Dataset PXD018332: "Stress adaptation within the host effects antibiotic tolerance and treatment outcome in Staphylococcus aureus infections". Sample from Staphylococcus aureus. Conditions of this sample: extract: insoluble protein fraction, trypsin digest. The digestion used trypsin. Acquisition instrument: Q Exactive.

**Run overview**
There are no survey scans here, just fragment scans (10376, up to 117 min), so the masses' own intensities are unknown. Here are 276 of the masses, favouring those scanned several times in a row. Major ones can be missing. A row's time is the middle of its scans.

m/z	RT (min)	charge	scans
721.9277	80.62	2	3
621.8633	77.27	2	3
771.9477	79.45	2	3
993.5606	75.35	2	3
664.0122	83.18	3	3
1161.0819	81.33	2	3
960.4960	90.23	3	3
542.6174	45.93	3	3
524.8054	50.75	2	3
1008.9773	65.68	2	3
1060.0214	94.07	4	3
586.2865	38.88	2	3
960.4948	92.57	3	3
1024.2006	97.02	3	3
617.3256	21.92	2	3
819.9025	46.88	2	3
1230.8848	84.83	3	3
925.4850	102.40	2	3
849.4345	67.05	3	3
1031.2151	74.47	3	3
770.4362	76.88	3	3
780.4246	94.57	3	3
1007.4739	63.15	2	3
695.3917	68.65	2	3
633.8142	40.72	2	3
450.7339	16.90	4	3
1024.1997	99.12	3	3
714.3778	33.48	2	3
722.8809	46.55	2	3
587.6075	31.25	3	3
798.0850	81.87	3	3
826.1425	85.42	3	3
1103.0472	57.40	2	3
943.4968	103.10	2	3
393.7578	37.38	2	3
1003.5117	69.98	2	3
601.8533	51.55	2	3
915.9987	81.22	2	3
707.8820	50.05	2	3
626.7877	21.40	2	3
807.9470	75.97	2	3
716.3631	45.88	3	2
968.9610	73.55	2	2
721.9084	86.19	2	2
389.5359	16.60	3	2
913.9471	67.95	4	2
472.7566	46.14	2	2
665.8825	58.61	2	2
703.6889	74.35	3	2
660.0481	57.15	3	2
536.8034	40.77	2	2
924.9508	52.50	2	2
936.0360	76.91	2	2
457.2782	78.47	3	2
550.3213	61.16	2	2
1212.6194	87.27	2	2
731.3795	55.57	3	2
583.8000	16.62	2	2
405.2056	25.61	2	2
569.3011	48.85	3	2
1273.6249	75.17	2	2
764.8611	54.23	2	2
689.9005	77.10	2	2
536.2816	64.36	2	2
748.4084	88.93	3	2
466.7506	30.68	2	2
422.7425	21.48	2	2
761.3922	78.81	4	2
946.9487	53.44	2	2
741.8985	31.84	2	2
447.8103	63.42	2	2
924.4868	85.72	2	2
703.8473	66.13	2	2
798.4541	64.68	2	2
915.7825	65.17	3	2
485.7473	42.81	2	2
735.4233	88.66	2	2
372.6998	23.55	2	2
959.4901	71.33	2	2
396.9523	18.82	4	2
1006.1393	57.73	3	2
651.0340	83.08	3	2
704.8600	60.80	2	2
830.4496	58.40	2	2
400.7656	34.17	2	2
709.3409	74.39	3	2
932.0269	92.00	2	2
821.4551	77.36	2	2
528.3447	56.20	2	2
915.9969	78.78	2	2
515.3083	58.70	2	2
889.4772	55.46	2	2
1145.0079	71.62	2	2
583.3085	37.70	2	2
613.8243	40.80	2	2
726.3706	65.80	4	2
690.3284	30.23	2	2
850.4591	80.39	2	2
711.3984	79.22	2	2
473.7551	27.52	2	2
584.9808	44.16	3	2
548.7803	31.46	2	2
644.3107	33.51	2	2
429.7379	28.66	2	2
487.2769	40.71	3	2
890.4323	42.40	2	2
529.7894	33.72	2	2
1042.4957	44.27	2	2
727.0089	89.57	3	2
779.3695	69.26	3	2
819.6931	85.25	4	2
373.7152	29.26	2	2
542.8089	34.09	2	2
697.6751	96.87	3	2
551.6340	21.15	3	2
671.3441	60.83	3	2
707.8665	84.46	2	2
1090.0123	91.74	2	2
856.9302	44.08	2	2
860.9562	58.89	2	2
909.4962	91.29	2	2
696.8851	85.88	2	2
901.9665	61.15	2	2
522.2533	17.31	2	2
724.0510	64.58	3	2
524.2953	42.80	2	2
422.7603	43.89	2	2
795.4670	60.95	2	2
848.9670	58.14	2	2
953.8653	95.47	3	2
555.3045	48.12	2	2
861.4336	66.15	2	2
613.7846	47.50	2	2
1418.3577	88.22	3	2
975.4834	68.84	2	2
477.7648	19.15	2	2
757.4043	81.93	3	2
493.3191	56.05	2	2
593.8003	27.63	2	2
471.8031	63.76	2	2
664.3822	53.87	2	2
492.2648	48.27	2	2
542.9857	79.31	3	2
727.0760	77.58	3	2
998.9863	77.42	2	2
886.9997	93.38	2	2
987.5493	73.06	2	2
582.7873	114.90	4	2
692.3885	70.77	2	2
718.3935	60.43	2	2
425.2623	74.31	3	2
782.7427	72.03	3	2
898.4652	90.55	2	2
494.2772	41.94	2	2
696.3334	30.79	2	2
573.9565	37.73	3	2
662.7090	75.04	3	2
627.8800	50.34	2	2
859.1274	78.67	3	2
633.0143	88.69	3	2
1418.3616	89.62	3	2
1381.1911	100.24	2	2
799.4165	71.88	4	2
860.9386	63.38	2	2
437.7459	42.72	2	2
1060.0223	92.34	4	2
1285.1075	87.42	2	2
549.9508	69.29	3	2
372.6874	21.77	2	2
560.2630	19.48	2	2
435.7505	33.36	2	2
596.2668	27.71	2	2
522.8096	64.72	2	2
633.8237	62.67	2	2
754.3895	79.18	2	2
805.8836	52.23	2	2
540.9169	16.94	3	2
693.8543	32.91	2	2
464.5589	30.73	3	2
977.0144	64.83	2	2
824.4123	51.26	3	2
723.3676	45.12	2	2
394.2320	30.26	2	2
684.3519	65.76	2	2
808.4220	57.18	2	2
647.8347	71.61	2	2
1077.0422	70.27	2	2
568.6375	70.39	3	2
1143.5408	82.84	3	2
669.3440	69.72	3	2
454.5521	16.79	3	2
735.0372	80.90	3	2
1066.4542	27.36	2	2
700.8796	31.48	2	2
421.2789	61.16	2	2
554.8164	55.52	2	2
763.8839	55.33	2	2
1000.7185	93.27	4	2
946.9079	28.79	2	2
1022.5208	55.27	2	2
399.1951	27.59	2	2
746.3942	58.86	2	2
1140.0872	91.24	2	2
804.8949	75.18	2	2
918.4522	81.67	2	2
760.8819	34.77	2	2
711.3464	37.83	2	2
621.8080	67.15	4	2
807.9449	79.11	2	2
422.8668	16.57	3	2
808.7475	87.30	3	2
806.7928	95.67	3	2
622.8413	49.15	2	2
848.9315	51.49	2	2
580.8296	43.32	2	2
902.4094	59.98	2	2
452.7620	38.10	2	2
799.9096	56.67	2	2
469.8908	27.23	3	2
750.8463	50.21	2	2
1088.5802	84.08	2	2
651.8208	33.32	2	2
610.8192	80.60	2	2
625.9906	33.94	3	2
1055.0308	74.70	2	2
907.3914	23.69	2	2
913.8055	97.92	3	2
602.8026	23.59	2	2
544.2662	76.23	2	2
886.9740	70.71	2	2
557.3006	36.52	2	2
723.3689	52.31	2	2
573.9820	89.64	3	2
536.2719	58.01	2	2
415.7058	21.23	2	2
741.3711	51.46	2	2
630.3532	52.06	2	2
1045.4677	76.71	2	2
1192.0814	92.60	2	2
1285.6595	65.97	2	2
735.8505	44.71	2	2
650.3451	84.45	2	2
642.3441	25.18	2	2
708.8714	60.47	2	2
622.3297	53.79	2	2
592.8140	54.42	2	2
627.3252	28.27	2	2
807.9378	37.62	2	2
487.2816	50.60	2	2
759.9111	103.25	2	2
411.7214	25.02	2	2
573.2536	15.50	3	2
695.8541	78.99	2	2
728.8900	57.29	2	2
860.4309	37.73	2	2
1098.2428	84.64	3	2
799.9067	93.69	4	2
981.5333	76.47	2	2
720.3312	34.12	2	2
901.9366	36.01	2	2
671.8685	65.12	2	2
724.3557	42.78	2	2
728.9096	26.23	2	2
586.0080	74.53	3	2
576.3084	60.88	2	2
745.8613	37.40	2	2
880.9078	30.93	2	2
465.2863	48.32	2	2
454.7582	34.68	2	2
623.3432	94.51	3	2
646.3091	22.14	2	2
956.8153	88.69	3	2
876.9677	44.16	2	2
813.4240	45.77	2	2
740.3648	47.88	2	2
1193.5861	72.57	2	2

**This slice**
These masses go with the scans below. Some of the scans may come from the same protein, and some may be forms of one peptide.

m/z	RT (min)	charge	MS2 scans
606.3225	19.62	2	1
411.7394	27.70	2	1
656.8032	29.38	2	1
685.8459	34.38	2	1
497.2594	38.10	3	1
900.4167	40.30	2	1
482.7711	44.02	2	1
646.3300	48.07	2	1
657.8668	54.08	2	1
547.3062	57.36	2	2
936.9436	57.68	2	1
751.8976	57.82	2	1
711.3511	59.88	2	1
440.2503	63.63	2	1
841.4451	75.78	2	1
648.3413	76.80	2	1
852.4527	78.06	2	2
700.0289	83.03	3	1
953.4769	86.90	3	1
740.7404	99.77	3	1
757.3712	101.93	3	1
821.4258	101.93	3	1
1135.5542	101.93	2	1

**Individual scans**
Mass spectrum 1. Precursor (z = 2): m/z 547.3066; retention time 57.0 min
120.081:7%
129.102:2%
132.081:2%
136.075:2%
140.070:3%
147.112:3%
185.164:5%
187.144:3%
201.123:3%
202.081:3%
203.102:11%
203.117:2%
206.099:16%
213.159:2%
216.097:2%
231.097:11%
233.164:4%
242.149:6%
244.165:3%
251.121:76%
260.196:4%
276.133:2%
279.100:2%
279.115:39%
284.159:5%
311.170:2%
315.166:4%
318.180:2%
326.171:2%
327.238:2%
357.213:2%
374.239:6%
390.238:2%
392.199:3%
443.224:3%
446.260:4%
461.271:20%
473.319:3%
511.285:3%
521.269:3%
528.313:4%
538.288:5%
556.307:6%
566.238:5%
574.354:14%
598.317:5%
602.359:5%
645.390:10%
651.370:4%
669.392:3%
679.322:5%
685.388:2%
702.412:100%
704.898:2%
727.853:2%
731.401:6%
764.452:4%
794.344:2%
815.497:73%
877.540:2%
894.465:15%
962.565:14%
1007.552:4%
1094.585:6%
Ions assigned: Imm-F (120.081), y1-H2O (129.102), y1 (147.112), int(IS) (201.123), int(SN) (202.081), int(IGA) (242.149), a2 (251.121), y2 (260.196), b2 (279.115), int(ISN) (315.166), int(FIG) (318.180), y3-NH3 (357.213), y3 (374.239), b3 (392.199), y4 (461.271), y5 (574.354), y6 (645.390), y7-NH3 (685.388), y7 (702.412), y8 (815.497), y9 (962.565)
Match: MFIGAISNLK - 0.99
Source protein: ATP-dependent DNA helicase PcrA (pcrA, P64318)

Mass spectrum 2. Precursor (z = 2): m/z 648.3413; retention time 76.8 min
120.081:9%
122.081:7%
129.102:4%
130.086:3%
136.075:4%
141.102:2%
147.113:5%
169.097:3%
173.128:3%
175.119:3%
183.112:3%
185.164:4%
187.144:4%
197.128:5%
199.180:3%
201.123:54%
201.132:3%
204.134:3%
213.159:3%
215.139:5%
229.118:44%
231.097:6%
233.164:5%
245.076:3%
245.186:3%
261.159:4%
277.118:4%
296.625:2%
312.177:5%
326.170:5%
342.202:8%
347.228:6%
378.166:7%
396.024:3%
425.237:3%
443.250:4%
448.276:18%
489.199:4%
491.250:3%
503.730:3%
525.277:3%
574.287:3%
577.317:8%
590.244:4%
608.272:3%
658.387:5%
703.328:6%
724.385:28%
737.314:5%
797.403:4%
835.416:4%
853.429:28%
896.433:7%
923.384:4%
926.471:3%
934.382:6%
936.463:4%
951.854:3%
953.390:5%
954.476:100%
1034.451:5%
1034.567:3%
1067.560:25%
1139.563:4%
Ions assigned: Imm-F (120.081), y1-H2O (129.102), y1-NH3 (130.086), y1 (147.113), int(IT-CO) (187.144), int(IT-H2O) (197.128), a2 (201.123), int(IT) (215.139), b2 (229.118), int(TE) (231.097), int(EF) (277.118), b3 (342.202), y3 (347.228), int(TEF) (378.166), b4-H2O (425.237), b4 (443.250), y4 (448.276), int(ITEF) (491.250), y9-H2O++ (525.277), y5 (577.317), y6 (724.385), y7-H2O (835.416), y7 (853.429), y8-H2O (936.463), y8 (954.476), y9 (1067.560)
Match: DLITEFETLSK - 0.99
Source protein: Nuclease SbcCD subunit C (G0X96_10420, A0A6G4J3C0)

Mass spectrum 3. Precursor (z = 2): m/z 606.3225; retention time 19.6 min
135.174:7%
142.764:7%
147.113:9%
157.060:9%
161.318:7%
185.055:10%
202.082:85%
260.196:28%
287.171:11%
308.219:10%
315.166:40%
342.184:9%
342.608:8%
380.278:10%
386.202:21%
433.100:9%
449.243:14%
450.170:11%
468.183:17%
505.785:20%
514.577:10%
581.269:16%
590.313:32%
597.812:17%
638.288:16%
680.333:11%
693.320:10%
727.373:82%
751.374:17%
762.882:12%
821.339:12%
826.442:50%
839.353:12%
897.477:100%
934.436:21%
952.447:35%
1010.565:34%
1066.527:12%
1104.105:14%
Ions assigned: y1 (147.113), b2-NH3 (185.055), b2 (202.082), y2 (260.196), a3 (287.171), b3 (315.166), b4 (386.202), y8++ (449.243), int(HNSE) (468.183), y9++ (505.785), y5 (590.313), parent-NH3++ (597.812), y6 (727.373), y7 (826.442), y8 (897.477), b9-H2O (934.436), b9 (952.447), y9 (1010.565)
Match: SNIAVHNSEIK - 0.99
Source protein: Nuclease SbcCD subunit C (G0X96_10420, A0A6G4J3C0)

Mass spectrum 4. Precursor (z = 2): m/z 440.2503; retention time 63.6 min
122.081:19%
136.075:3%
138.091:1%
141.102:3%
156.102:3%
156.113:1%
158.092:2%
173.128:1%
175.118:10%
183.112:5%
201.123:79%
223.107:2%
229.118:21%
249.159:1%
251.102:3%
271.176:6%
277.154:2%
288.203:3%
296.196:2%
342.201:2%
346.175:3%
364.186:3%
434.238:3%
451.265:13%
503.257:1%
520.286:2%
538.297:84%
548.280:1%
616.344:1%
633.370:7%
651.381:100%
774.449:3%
Ions assigned: Imm-Y (136.075), y1-NH3 (158.092), y1 (175.118), a2 (201.123), int(SY-CO) (223.107), b2 (229.118), int(YL-CO) (249.159), int(SY) (251.102), y2-NH3 (271.176), int(YL) (277.154), y2 (288.203), b3 (342.201), int(LSY-H2O) (346.175), int(LSY) (364.186), y3-NH3 (434.238), y3 (451.265), y4-H2O (520.286), y4 (538.297), y5-H2O (633.370), y5 (651.381)
Match: DLLSYLR - 0.99
Source protein: ATP-dependent DNA helicase PcrA (pcrA, P64318)

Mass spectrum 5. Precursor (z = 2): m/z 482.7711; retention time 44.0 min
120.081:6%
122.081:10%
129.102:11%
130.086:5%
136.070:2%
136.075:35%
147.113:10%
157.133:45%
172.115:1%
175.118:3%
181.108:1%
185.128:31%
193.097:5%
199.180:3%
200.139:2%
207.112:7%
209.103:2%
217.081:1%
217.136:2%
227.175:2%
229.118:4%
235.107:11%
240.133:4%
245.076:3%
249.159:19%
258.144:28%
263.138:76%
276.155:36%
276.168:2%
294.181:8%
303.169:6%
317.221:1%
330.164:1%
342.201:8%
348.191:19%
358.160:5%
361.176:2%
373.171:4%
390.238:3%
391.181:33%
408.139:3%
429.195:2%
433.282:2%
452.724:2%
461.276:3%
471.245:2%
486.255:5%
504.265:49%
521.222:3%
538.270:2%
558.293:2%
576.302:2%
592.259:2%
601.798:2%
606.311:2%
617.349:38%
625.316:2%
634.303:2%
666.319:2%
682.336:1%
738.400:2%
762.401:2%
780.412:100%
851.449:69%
Ions assigned: y1-H2O (129.102), y1-NH3 (130.086), Imm-Y (136.075), y1 (147.113), a2 (157.133), b2 (185.128), int(LL-CO) (199.180), int(AY-CO) (207.112), int(DE-CO) (217.081), int(LL) (227.175), int(LD) (229.118), int(AY) (235.107), int(DE) (245.076), y2-H2O (258.144), y2 (276.155), int(LLD) (342.201), b3 (348.191), int(LDE) (358.160), y3-H2O (373.171), int(YLL) (390.238), y3 (391.181), a4 (433.282), b4 (461.276), int(LLDE) (471.245), y4-H2O (486.255), y4 (504.265), y5 (617.349), y6-H2O (762.401), y6 (780.412), y7 (851.449)
Match: IAYLLDEK - 0.99
Source protein: ATP-dependent DNA helicase PcrA (pcrA, P64318)

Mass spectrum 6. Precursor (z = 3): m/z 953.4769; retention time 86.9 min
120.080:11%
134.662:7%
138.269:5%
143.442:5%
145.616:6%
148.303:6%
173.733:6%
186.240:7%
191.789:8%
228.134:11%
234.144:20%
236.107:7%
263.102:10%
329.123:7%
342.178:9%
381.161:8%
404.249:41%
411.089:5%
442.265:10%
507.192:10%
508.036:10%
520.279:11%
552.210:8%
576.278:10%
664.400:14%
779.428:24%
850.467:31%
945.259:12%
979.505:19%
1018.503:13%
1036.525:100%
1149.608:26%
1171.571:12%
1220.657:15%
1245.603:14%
Ions assigned: Imm-F (120.080), b2 (228.134), y2 (234.144), int(FD) (263.102), b3 (342.178), y4 (404.249), b5 (576.278), y6 (664.400), y7 (779.428), y8 (850.467), y9 (979.505), y10-H2O (1018.503), y10 (1036.525), y11 (1149.608), y12 (1220.657), b11 (1245.603)
Match: VQNYALQNNISMFDALGEADFIGLSK - 0.99
Source protein: ATP-dependent DNA helicase PcrA (pcrA, P64318)

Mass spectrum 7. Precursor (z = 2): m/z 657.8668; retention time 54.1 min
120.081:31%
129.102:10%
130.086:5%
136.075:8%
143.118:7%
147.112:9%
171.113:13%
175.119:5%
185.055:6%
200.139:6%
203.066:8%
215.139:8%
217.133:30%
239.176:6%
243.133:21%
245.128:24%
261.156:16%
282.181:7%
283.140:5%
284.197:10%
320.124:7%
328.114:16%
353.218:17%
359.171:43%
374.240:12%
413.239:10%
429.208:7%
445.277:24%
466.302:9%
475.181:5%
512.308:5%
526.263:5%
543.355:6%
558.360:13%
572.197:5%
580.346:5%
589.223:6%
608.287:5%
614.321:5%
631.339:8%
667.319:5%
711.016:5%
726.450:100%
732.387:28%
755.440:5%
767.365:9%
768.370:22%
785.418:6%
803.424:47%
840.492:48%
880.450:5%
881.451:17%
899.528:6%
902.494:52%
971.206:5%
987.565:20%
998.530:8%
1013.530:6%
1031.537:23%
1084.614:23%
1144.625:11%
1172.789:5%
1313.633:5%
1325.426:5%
Ions assigned: y1-H2O (129.102), y1-NH3 (130.086), a2 (143.118), y1 (147.112), b2 (171.113), b3 (284.197), b4 (413.239), int(ATQQ) (429.208), b5 (512.308), y5 (631.339), y6 (732.387), y7-H2O (785.418), y7 (803.424), y8 (902.494), y9-H2O (1013.530), y9 (1031.537), y10 (1144.625)
Match: GLLEVATQQIDK - 0.99
Source protein: Nuclease SbcCD subunit C (G0X96_10420, A0A6G4J3C0)
Likely co-fragmented peptide: DDPFNPAIALNK, charge 2, m/z 657.84; its peaks: y2 (261.156), b3 (328.114), y3 (374.240), y4 (445.277), b4 (475.181), y5 (558.360), b5 (589.223), y7 (726.450), y8 (840.492), y9 (987.565), y10 (1084.614)

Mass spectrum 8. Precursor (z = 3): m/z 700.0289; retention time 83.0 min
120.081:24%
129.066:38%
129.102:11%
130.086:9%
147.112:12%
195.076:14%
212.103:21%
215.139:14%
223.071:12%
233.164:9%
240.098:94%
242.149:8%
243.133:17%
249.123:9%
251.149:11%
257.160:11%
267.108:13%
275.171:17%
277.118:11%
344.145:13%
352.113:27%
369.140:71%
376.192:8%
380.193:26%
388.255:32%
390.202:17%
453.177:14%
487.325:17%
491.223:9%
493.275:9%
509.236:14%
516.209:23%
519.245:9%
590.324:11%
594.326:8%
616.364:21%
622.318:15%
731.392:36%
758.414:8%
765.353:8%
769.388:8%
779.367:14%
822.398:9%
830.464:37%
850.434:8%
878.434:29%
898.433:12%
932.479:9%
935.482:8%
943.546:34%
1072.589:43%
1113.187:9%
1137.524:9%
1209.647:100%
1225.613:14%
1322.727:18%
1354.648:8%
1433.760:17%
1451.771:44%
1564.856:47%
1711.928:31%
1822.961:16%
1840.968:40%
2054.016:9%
Ions assigned: Imm-F (120.081), y1-H2O (129.102), y1-NH3 (130.086), y1 (147.112), int(LE-CO) (215.139), b2-H2O (240.098), int(LQ) (242.149), int(LE) (243.133), int(EF-CO) (249.123), int(IH) (251.149), y2-H2O (257.160), int(HE) (267.108), y2 (275.171), int(EF) (277.118), int(VDE) (344.145), b3-H2O (369.140), int(EIH) (380.193), y3 (388.255), int(EFL) (390.202), y4 (487.325), int(LEIH) (493.275), int(EIHE) (509.236), b4-H2O (516.209), int(EFLE) (519.245), y5 (616.364), y6 (731.392), y7 (830.464), y8 (943.546), y9 (1072.589), b9-H2O (1137.524), y10 (1209.647), y11 (1322.727), y12-H2O (1433.760), y12 (1451.771), y13 (1564.856), y14 (1711.928), y15-H2O (1822.961), y15 (1840.968)
Match: EQEFLEIHEIVDEVLQK - 0.99
Source protein: ATP-dependent DNA helicase PcrA (pcrA, P64318)

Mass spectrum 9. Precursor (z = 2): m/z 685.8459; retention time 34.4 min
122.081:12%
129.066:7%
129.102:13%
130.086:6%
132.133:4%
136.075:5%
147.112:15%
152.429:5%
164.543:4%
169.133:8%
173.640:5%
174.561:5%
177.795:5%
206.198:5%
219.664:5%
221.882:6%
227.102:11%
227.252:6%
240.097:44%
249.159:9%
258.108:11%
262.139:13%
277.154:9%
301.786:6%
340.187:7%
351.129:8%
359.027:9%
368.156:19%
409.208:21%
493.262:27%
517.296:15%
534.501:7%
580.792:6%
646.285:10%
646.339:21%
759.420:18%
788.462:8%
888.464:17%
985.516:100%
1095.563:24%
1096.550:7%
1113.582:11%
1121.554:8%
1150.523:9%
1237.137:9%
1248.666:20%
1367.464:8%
Ions assigned: y1-H2O (129.102), y1-NH3 (130.086), y1 (147.112), int(PE) (227.102), b2-H2O (240.097), b2 (258.108), int(PEI) (340.187), b3-H2O (368.156), y9++ (493.262), y5 (517.296), y6 (646.339), y7 (759.420), y8 (888.464), y9 (985.516), y10-H2O (1095.563), y10-NH3 (1096.550), y10 (1113.582)
Match: EQQPEIEGIEAK - 0.99
Source protein: Nuclease SbcCD subunit C (G0X96_10420, A0A6G4J3C0)

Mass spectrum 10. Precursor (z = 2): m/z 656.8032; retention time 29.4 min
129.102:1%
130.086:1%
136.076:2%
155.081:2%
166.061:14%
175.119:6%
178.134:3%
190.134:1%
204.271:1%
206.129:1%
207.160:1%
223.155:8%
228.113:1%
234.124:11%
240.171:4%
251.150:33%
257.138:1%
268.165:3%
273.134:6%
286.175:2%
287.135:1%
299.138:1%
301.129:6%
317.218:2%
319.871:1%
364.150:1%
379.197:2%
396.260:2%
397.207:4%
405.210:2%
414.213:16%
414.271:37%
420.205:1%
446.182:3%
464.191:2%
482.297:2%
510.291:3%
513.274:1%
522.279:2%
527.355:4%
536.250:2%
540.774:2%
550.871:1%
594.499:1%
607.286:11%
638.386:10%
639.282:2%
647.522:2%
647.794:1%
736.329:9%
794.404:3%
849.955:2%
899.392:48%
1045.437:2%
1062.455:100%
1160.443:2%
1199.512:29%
Ions assigned: Imm-Y (136.076), y1 (175.119), a2 (223.155), b2 (251.150), int(HY-CO) (273.134), y2-NH3 (287.135), int(HY) (301.129), int(YEA) (364.150), y3 (405.210), b3 (414.213), int(HYY) (464.191), y4 (536.250), y5 (607.286), parent-H2O++ (647.794), y6 (736.329), y7 (899.392), y8-NH3 (1045.437), y8 (1062.455), y9 (1199.512)
Match: IHYYEAMTER - 0.99
Source protein: ATP-dependent DNA helicase PcrA (pcrA, P64318)

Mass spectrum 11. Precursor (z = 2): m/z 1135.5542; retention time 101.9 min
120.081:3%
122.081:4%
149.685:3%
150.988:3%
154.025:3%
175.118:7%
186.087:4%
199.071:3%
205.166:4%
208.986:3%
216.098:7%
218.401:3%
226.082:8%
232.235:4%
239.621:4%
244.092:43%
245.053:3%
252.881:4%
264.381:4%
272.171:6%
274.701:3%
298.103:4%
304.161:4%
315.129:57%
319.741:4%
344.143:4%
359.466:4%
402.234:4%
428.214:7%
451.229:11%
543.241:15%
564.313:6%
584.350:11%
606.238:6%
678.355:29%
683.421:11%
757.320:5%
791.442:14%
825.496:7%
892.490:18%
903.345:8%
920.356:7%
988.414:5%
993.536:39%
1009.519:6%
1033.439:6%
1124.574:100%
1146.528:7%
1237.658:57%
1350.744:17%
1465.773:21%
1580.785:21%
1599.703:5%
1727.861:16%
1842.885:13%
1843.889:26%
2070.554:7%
Ions assigned: Imm-F (120.081), y1 (175.118), a2 (216.098), b2-H2O (226.082), b2 (244.092), b3-NH3 (298.103), y2 (304.161), b3 (315.129), int(DDL) (344.143), b4 (428.214), y3 (451.229), b5 (543.241), y4 (564.313), y5 (678.355), y6 (791.442), y7 (892.490), b8 (920.356), y8 (993.536), b9 (1033.439), y9 (1124.574), b10 (1146.528), y10 (1237.658), y11 (1350.744), y12 (1465.773), y13 (1580.785), y14 (1727.861), y15 (1842.885), y15 M+1 (1843.889)
Match: NEALDFDDLIMTTINLFER - 0.99
Source protein: ATP-dependent DNA helicase PcrA (pcrA, P64318)

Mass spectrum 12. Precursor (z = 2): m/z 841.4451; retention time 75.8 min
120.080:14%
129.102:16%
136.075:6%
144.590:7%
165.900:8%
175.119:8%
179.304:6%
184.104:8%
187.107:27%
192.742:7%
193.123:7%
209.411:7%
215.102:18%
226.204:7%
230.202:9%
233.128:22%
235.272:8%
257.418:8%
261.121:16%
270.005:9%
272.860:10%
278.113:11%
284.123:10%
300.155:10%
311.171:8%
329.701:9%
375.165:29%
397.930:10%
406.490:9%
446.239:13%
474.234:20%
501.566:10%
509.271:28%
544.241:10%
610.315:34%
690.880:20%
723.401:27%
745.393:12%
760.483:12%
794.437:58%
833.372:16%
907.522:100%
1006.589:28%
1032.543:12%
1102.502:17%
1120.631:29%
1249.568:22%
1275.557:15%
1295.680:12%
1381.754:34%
Ions assigned: Imm-F (120.080), y1-H2O (129.102), Imm-Y (136.075), a2 (187.107), b2 (215.102), int(PY-CO) (233.128), int(PY) (261.121), int(YN) (278.113), b3-H2O (284.123), int(PYN) (375.165), int(PYNV) (474.234), y4 (509.271), b5-H2O (544.241), y5 (610.315), y12++ (690.880), y6 (723.401), y7 (794.437), y8 (907.522), y9 (1006.589), y10 (1120.631)
Match: DVSPYNVLAITFTNK - 0.99
Source protein: ATP-dependent DNA helicase PcrA (pcrA, P64318)

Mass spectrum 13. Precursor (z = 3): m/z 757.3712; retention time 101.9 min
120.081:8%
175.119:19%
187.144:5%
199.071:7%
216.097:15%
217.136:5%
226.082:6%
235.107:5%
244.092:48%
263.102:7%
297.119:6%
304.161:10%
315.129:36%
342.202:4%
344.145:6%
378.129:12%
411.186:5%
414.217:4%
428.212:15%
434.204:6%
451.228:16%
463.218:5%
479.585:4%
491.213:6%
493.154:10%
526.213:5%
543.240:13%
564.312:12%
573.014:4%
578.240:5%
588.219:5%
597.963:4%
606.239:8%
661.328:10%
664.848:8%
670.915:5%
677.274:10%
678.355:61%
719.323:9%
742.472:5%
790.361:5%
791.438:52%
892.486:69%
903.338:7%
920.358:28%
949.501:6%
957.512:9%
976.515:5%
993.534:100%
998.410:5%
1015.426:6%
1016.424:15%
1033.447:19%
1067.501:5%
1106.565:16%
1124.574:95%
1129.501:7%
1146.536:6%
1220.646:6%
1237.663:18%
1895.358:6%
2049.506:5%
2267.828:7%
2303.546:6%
The same neutral mass as scan 11, at another charge and at about the same time. Shared peaks include that scan's y3, y4, y5, y6, y7, y8, y9 and y10.
Ions assigned: Imm-F (120.081), y1 (175.119), a2 (216.097), b2-H2O (226.082), int(DF-CO) (235.107), b2 (244.092), int(DF) (263.102), b3-H2O (297.119), y2 (304.161), b3 (315.129), int(DLI) (342.202), int(DDL) (344.145), int(DFD) (378.129), b4-NH3 (411.186), b4 (428.212), y3-NH3 (434.204), y3 (451.228), int(LDFD) (491.213), int(DFDD) (493.154), b5-NH3 (526.213), b5 (543.240), y4 (564.312), y5-NH3 (661.328), y5 (678.355), y6 (791.438), y7 (892.486), b8-NH3 (903.338), b8 (920.358), y8-NH3 (976.515), y8 (993.534), b9-H2O (1015.426), b9-NH3 (1016.424), b9 (1033.447), y9-H2O (1106.565), y9 (1124.574), b10-NH3 (1129.501), b10 (1146.536), y10 (1237.663)
Match: NEALDFDDLIMTTINLFER - 0.99
Source protein: ATP-dependent DNA helicase PcrA (pcrA, P64318)

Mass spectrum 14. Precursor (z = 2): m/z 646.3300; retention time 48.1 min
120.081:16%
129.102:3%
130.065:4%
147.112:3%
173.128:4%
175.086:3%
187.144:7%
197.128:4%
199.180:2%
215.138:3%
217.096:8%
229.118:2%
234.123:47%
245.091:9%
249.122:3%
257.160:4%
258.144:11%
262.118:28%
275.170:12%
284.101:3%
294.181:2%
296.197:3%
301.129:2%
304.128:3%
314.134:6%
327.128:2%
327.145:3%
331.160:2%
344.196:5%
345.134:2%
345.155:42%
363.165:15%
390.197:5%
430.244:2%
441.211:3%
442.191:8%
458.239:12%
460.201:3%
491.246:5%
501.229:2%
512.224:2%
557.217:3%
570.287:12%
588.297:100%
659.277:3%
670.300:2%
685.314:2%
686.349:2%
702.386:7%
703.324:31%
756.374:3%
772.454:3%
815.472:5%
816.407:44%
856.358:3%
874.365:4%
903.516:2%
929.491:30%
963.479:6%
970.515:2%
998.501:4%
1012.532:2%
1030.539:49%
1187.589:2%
Ions assigned: Imm-F (120.081), y1-H2O (129.102), y1 (147.112), int(TI-CO) (187.144), int(TI-H2O) (197.128), int(TI) (215.138), int(ID) (229.118), a2 (234.123), b2-NH3 (245.091), int(FT) (249.122), y2-H2O (257.160), y2-NH3 (258.144), b2 (262.118), y2 (275.170), int(DPT) (314.134), b3-H2O (345.155), b3 (363.165), y3 (390.197), int(PTDQ) (442.191), b4-H2O (458.239), y4 (491.246), y5-H2O (570.287), y5 (588.297), y6-H2O (685.314), b6-H2O (686.349), y6 (703.324), y7 (816.407), y8 (929.491), y9-H2O (1012.532), y9 (1030.539)
Match: NFTIIDPTDQK - 0.99
Source protein: ATP-dependent DNA helicase PcrA (pcrA, P64318)

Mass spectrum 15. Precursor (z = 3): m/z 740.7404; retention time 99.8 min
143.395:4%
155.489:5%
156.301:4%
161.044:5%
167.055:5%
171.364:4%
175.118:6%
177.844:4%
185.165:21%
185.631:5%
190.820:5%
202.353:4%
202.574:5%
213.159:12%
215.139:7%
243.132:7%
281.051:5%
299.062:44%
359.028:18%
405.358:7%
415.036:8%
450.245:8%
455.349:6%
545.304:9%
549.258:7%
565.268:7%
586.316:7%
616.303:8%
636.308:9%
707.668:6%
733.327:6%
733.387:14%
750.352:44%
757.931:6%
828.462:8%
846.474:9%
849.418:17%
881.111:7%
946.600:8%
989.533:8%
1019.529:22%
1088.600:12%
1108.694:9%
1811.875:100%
Ions assigned: y1 (175.118), a2 (185.165), b2 (213.159), y3 (450.245), y4 (565.268), b6 (586.316), y5 (636.308), y6-NH3 (733.327), b7 (733.387), y6 (750.352), b8-H2O (828.462), b8 (846.474), y7 (849.418), y9 (1019.529), b10 (1088.600)
Match: VISGTQFIIELLGVNADQFR - 0.70; alternatively VISGTQFIIEILGVNADQFR - 0.25
Source protein: Nuclease SbcCD subunit C (G0X96_10420, A0A6G4J3C0)

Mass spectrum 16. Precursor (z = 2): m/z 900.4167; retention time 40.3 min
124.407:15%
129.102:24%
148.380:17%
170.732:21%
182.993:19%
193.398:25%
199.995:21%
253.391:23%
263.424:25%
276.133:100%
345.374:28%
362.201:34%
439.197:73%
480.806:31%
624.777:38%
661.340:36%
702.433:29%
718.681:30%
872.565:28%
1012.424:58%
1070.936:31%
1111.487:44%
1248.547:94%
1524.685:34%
Ions assigned: y1-H2O (129.102), b2 (276.133), y3 (362.201), b3 (439.197), y10++ (624.777), y8 (1012.424), y9 (1111.487), y10 (1248.547), y12 (1524.685)
Match: FQYIHVDEYQDTNK - 0.90
Source protein: ATP-dependent DNA helicase PcrA (pcrA, P64318)

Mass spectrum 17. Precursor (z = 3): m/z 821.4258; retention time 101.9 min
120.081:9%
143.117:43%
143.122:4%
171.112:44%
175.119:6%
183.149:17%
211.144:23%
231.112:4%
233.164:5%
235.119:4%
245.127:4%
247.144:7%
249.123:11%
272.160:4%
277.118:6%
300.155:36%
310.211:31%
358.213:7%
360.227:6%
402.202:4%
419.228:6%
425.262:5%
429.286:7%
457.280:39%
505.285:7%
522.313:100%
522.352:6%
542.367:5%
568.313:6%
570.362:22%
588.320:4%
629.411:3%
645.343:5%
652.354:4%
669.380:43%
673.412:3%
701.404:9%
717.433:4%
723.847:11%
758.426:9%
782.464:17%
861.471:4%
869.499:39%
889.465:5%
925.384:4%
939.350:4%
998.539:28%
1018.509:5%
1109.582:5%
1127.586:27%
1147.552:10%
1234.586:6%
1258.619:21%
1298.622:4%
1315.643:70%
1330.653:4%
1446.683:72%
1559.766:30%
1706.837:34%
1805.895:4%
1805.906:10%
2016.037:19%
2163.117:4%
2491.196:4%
Ions assigned: Imm-F (120.081), a2 (143.117), b2 (171.112), y1 (175.119), int(PI-CO) (183.149), int(PI) (211.144), int(PH) (235.119), int(FP) (245.127), int(VF) (247.144), int(EF-CO) (249.123), a3 (272.160), int(EF) (277.118), b3 (300.155), int(PIV) (310.211), int(FPI) (358.213), int(IVF) (360.227), y3 (425.262), int(FPIV) (457.280), y4-NH3 (505.285), y4 (522.313), int(PIVFI) (570.362), y5-NH3 (652.354), y5 (669.380), int(PIVFIM) (701.404), y12++ (723.847), y6 (782.464), y7 (869.499), y8 (998.539), y9 (1127.586), y10 (1258.619), y11-NH3 (1298.622), y11 (1315.643), y12 (1446.683), y13 (1559.766), y14 (1706.837), y15 (1805.906), y17 (2016.037), y18 (2163.117)
Match: GLEFPIVFIMGMEESLFPHIR - 0.99
Source protein: ATP-dependent DNA helicase PcrA (pcrA, P64318)

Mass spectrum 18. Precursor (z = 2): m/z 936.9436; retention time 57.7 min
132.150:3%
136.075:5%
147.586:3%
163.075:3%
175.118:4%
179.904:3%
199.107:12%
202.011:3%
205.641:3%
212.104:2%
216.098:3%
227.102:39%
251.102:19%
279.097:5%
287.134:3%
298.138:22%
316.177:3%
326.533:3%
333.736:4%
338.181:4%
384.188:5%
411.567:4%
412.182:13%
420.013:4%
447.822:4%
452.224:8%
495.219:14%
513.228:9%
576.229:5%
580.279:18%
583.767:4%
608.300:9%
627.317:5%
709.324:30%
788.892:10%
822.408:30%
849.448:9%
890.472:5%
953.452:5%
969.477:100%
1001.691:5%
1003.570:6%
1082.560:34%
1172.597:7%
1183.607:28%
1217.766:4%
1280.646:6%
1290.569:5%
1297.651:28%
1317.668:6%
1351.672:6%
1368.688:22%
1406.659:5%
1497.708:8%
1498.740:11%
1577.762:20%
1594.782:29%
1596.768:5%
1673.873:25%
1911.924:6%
Ions assigned: Imm-Y (136.075), y1 (175.118), int(PE-CO) (199.107), int(NT) (216.098), int(PE) (227.102), a2 (251.102), b2 (279.097), int(ANT) (287.134), int(PEA) (298.138), y2 (338.181), int(PEAN) (412.182), y3 (452.224), int(PEANT) (513.228), b5 (576.229), y4 (580.279), y5 (709.324), y13-H2O++ (788.892), y6 (822.408), y7 (969.477), y8 (1082.560), y9 (1183.607), y10 (1297.651), y11-NH3 (1351.672), y11 (1368.688), y13-NH3 (1577.762), y13 (1594.782)
Match: DYPEANTIFLEQNYR - 0.99
Source protein: ATP-dependent DNA helicase PcrA (pcrA, P64318)

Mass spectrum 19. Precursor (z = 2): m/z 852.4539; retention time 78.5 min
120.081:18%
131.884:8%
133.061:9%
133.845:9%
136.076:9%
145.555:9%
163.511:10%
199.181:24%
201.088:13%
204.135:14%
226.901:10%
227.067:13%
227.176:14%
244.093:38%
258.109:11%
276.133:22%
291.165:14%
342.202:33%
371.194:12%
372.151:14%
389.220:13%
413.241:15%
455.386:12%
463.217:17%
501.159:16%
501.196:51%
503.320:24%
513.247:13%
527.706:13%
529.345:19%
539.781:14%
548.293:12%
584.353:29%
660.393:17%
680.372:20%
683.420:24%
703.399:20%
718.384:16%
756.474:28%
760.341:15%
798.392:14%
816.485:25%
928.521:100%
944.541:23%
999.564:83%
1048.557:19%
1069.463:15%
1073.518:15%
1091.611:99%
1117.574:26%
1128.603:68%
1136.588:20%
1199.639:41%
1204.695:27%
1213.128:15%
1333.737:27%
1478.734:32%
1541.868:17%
Ions assigned: Imm-F (120.081), y2 (204.135), y3 (291.165), int(QEI) (371.194), int(IFQ) (389.220), int(AEIV) (413.241), y5 (503.320), y7 (703.399), y8 (816.485), y9 (944.541), y10 (1091.611), y11 (1204.695), y12 (1333.737)
Match: NQQEIFQLAEIVSGK - 0.98
Source protein: a variant or close relative of Nuclease SbcCD subunit C (G0X96_10420, A0A6G4J3C0)
Likely co-fragmented peptide: LLDYAEAGDNIGALLR, charge 2, m/z 852.45; its peaks: b2 (227.176), b3 (342.202), y5 (529.345), y7 (756.474), y9 (928.521), y10 (999.564), y11 (1128.603), y12 (1199.639)

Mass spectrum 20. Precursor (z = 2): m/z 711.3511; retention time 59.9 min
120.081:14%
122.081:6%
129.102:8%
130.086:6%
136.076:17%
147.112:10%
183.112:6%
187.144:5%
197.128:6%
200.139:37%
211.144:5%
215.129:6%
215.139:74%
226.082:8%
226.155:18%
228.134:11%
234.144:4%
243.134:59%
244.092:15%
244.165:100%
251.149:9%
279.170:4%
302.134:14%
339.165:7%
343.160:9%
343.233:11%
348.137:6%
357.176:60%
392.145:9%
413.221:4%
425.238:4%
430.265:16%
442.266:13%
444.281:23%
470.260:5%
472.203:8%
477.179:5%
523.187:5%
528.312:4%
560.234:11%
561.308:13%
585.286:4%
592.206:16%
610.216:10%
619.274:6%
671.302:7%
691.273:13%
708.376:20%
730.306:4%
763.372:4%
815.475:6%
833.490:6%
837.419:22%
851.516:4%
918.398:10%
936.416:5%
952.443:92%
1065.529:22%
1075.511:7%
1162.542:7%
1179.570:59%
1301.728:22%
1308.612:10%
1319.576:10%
Ions assigned: Imm-F (120.081), y1-H2O (129.102), y1-NH3 (130.086), y1 (147.112), int(VP) (197.128), int(NI-CO) (200.139), a2 (215.139), int(EN-H2O) (226.082), y2-H2O (226.155), int(NI) (228.134), b2 (243.134), int(EN) (244.092), y2 (244.165), b3-H2O (339.165), int(NID) (343.160), y3 (343.233), b3 (357.176), int(DEF) (392.145), y4 (430.265), a4 (442.266), b4 (470.260), int(ENID) (472.203), int(DEFM) (523.187), y5 (561.308), b5 (585.286), y6 (708.376), y7 (837.419), y8 (952.443), y9 (1065.529), y10-NH3 (1162.542), y10 (1179.570), y11 (1308.612)
Match: LENIDEFMSVPK - 0.99
Source protein: ATP-dependent DNA helicase PcrA (pcrA, P64318)

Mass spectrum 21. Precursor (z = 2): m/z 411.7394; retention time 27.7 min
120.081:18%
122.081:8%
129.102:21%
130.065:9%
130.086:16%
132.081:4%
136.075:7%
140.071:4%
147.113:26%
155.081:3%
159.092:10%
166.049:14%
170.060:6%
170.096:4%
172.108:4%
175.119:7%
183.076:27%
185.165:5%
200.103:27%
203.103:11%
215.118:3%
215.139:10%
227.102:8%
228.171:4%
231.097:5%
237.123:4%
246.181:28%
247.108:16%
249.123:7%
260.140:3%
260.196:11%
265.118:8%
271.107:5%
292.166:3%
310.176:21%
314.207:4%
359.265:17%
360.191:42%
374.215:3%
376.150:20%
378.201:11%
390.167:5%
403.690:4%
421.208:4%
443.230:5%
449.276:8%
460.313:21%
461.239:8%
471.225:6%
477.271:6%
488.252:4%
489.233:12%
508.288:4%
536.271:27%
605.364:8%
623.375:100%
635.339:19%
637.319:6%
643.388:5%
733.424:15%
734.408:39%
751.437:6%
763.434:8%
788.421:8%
Ions assigned: y1-H2O (129.102), y1-NH3 (130.086), Imm-Y (136.075), y1 (147.113), a2 (172.108), b2-NH3 (183.076), b2 (200.103), int(TL) (215.139), y2-H2O (228.171), int(YT-CO) (237.123), y2 (246.181), int(YT-H2O) (247.108), int(YT) (265.118), int(TLV) (314.207), y3 (359.265), int(YTL-H2O) (360.191), int(YTL) (378.201), y4 (460.313), int(YTLV) (477.271), y5-H2O (605.364), y5 (623.375), y6-H2O (733.424), y6-NH3 (734.408), y6 (751.437)
Match: AQYTLVK - 0.99
Source protein: ATP-dependent DNA helicase PcrA (pcrA, P64318)

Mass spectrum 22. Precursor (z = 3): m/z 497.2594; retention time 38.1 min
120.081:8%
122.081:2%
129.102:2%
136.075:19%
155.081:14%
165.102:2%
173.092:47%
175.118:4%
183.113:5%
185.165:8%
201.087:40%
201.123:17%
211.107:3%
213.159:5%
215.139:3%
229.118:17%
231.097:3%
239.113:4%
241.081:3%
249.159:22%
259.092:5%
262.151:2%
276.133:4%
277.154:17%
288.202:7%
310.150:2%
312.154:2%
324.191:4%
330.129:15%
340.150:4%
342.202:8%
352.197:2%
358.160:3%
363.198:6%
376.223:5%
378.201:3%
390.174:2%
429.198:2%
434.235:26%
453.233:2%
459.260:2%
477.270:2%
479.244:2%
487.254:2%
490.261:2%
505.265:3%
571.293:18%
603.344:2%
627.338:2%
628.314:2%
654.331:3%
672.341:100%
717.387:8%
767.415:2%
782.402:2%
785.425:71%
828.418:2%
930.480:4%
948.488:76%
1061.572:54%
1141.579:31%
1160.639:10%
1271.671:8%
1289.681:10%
Ions assigned: Imm-Y (136.075), a2 (173.092), y1 (175.118), int(VL-CO) (185.165), b2 (201.087), int(EV-CO) (201.123), int(EV-H2O) (211.107), int(VL) (213.159), int(IT) (215.139), int(EV) (229.118), int(EE-CO) (231.097), int(TH) (239.113), int(EE-H2O) (241.081), int(LY-CO) (249.159), int(EE) (259.092), y2 (262.151), int(LY) (277.154), int(THA) (310.150), int(EVL-H2O) (324.191), b3 (330.129), int(EEV-H2O) (340.150), int(EVL) (342.202), int(ITH) (352.197), int(EEV) (358.160), y3 (363.198), int(VLY) (376.223), int(YIT) (378.201), b4 (429.198), y4 (434.235), int(EVLY) (505.265), y5 (571.293), y6-H2O (654.331), y6 (672.341), y7-H2O (767.415), y7 (785.425), y8-H2O (930.480), y8 (948.488), y9 (1061.572), y10 (1160.639), y11-H2O (1271.671), y11 (1289.681)
Match: AEEVLYITHATSR - 0.99
Source protein: ATP-dependent DNA helicase PcrA (pcrA, P64318)

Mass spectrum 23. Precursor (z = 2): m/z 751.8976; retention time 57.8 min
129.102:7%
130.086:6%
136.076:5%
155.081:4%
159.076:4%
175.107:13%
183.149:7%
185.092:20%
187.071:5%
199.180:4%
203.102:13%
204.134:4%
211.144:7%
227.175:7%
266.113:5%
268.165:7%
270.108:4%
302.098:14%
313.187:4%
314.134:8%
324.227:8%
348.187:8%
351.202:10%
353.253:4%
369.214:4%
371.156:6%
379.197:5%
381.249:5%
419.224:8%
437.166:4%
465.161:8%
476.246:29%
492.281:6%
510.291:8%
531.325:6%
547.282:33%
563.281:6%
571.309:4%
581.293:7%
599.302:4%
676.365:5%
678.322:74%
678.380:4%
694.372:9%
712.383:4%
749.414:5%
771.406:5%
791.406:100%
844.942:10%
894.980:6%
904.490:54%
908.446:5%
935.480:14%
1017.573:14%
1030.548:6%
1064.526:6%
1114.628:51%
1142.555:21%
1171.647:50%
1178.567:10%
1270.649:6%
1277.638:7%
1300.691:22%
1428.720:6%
Ions assigned: y1-H2O (129.102), y1-NH3 (130.086), int(GP) (155.081), a2 (175.107), int(PL-CO) (183.149), b2-H2O (185.092), int(LL-CO) (199.180), b2 (203.102), y2 (204.134), int(PL) (211.144), int(LL) (227.175), int(GPL) (268.165), b3-H2O (314.134), int(PLL) (324.227), y4 (348.187), b4-H2O (371.156), int(GPLL) (381.249), y5 (419.224), y6 (476.246), y7 (547.282), a6 (571.309), b6-H2O (581.293), b6 (599.302), y8 (678.322), b7-H2O (694.372), b7 (712.383), y9 (791.406), y10 (904.490), y11 (1017.573), y12 (1114.628), y13 (1171.647), y14 (1300.691)
Match: TTEGPLLIMAGAGSGK - 0.99
Source protein: ATP-dependent DNA helicase PcrA (pcrA, P64318)
Likely co-fragmented peptide: DADYVFLGTKPHDFDALATR, charge 3, m/z 751.37; its peaks: b2 (187.071), b3 (302.098), b4 (465.161), y5 (531.325), y8 (908.446), y10 (1142.555), y11 (1270.649), y13 (1428.720)

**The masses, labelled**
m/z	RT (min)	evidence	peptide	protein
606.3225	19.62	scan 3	SNIAVHNSEIK	Nuclease SbcCD subunit C (A0A6G4J3C0)
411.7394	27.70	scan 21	AQYTLVK	pcrA
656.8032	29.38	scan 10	IHYYEAMTER	pcrA
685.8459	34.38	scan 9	EQQPEIEGIEAK	Nuclease SbcCD subunit C (A0A6G4J3C0)
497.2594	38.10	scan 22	AEEVLYITHATSR	pcrA
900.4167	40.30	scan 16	FQYIHVDEYQDTNK	pcrA
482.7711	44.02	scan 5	IAYLLDEK	pcrA
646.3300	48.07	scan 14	NFTIIDPTDQK	pcrA
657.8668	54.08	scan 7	GLLEVATQQIDK	Nuclease SbcCD subunit C (A0A6G4J3C0)
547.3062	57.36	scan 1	MFIGAISNLK	pcrA
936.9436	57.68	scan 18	DYPEANTIFLEQNYR	pcrA
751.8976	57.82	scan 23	TTEGPLLIMAGAGSGK	pcrA
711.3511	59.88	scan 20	LENIDEFMSVPK	pcrA
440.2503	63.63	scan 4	DLLSYLR	pcrA
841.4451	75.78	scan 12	DVSPYNVLAITFTNK	pcrA
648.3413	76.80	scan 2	DLITEFETLSK	Nuclease SbcCD subunit C (A0A6G4J3C0)
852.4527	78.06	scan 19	NQQEIFQLAEIVSGK	a variant or close relative of Nuclease SbcCD subunit C (A0A6G4J3C0)
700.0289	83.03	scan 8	EQEFLEIHEIVDEVLQK	pcrA
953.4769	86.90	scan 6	VQNYALQNNISMFDALGEADFIGLSK	pcrA
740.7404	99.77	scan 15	VISGTQFIIELLGVNADQFR (I or L uncertain)	Nuclease SbcCD subunit C (A0A6G4J3C0)
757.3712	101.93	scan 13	NEALDFDDLIMTTINLFER	pcrA
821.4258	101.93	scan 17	GLEFPIVFIMGMEESLFPHIR	pcrA
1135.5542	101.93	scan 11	NEALDFDDLIMTTINLFER	pcrA

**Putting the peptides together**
- Scans 1, 4, 5, 6, 8, 10, 11, 12, 13, 14, 16, 17, 18, 20, 21, 22 and 23: 16 peptides of ATP-dependent DNA helicase PcrA (pcrA, P64318). These scans cover residues 18-33, 41-63, 108-118, 139-148, 183-201, 213-233, 269-283, 317-326, 389-395, 425-450, 469-485, 504-515, 560-580 and 604-616 of its 730 residues.
- Scans 2, 3, 7, 9, 15 and 19: 6 peptides of Nuclease SbcCD subunit C (G0X96_10420, A0A6G4J3C0) or of its close relatives.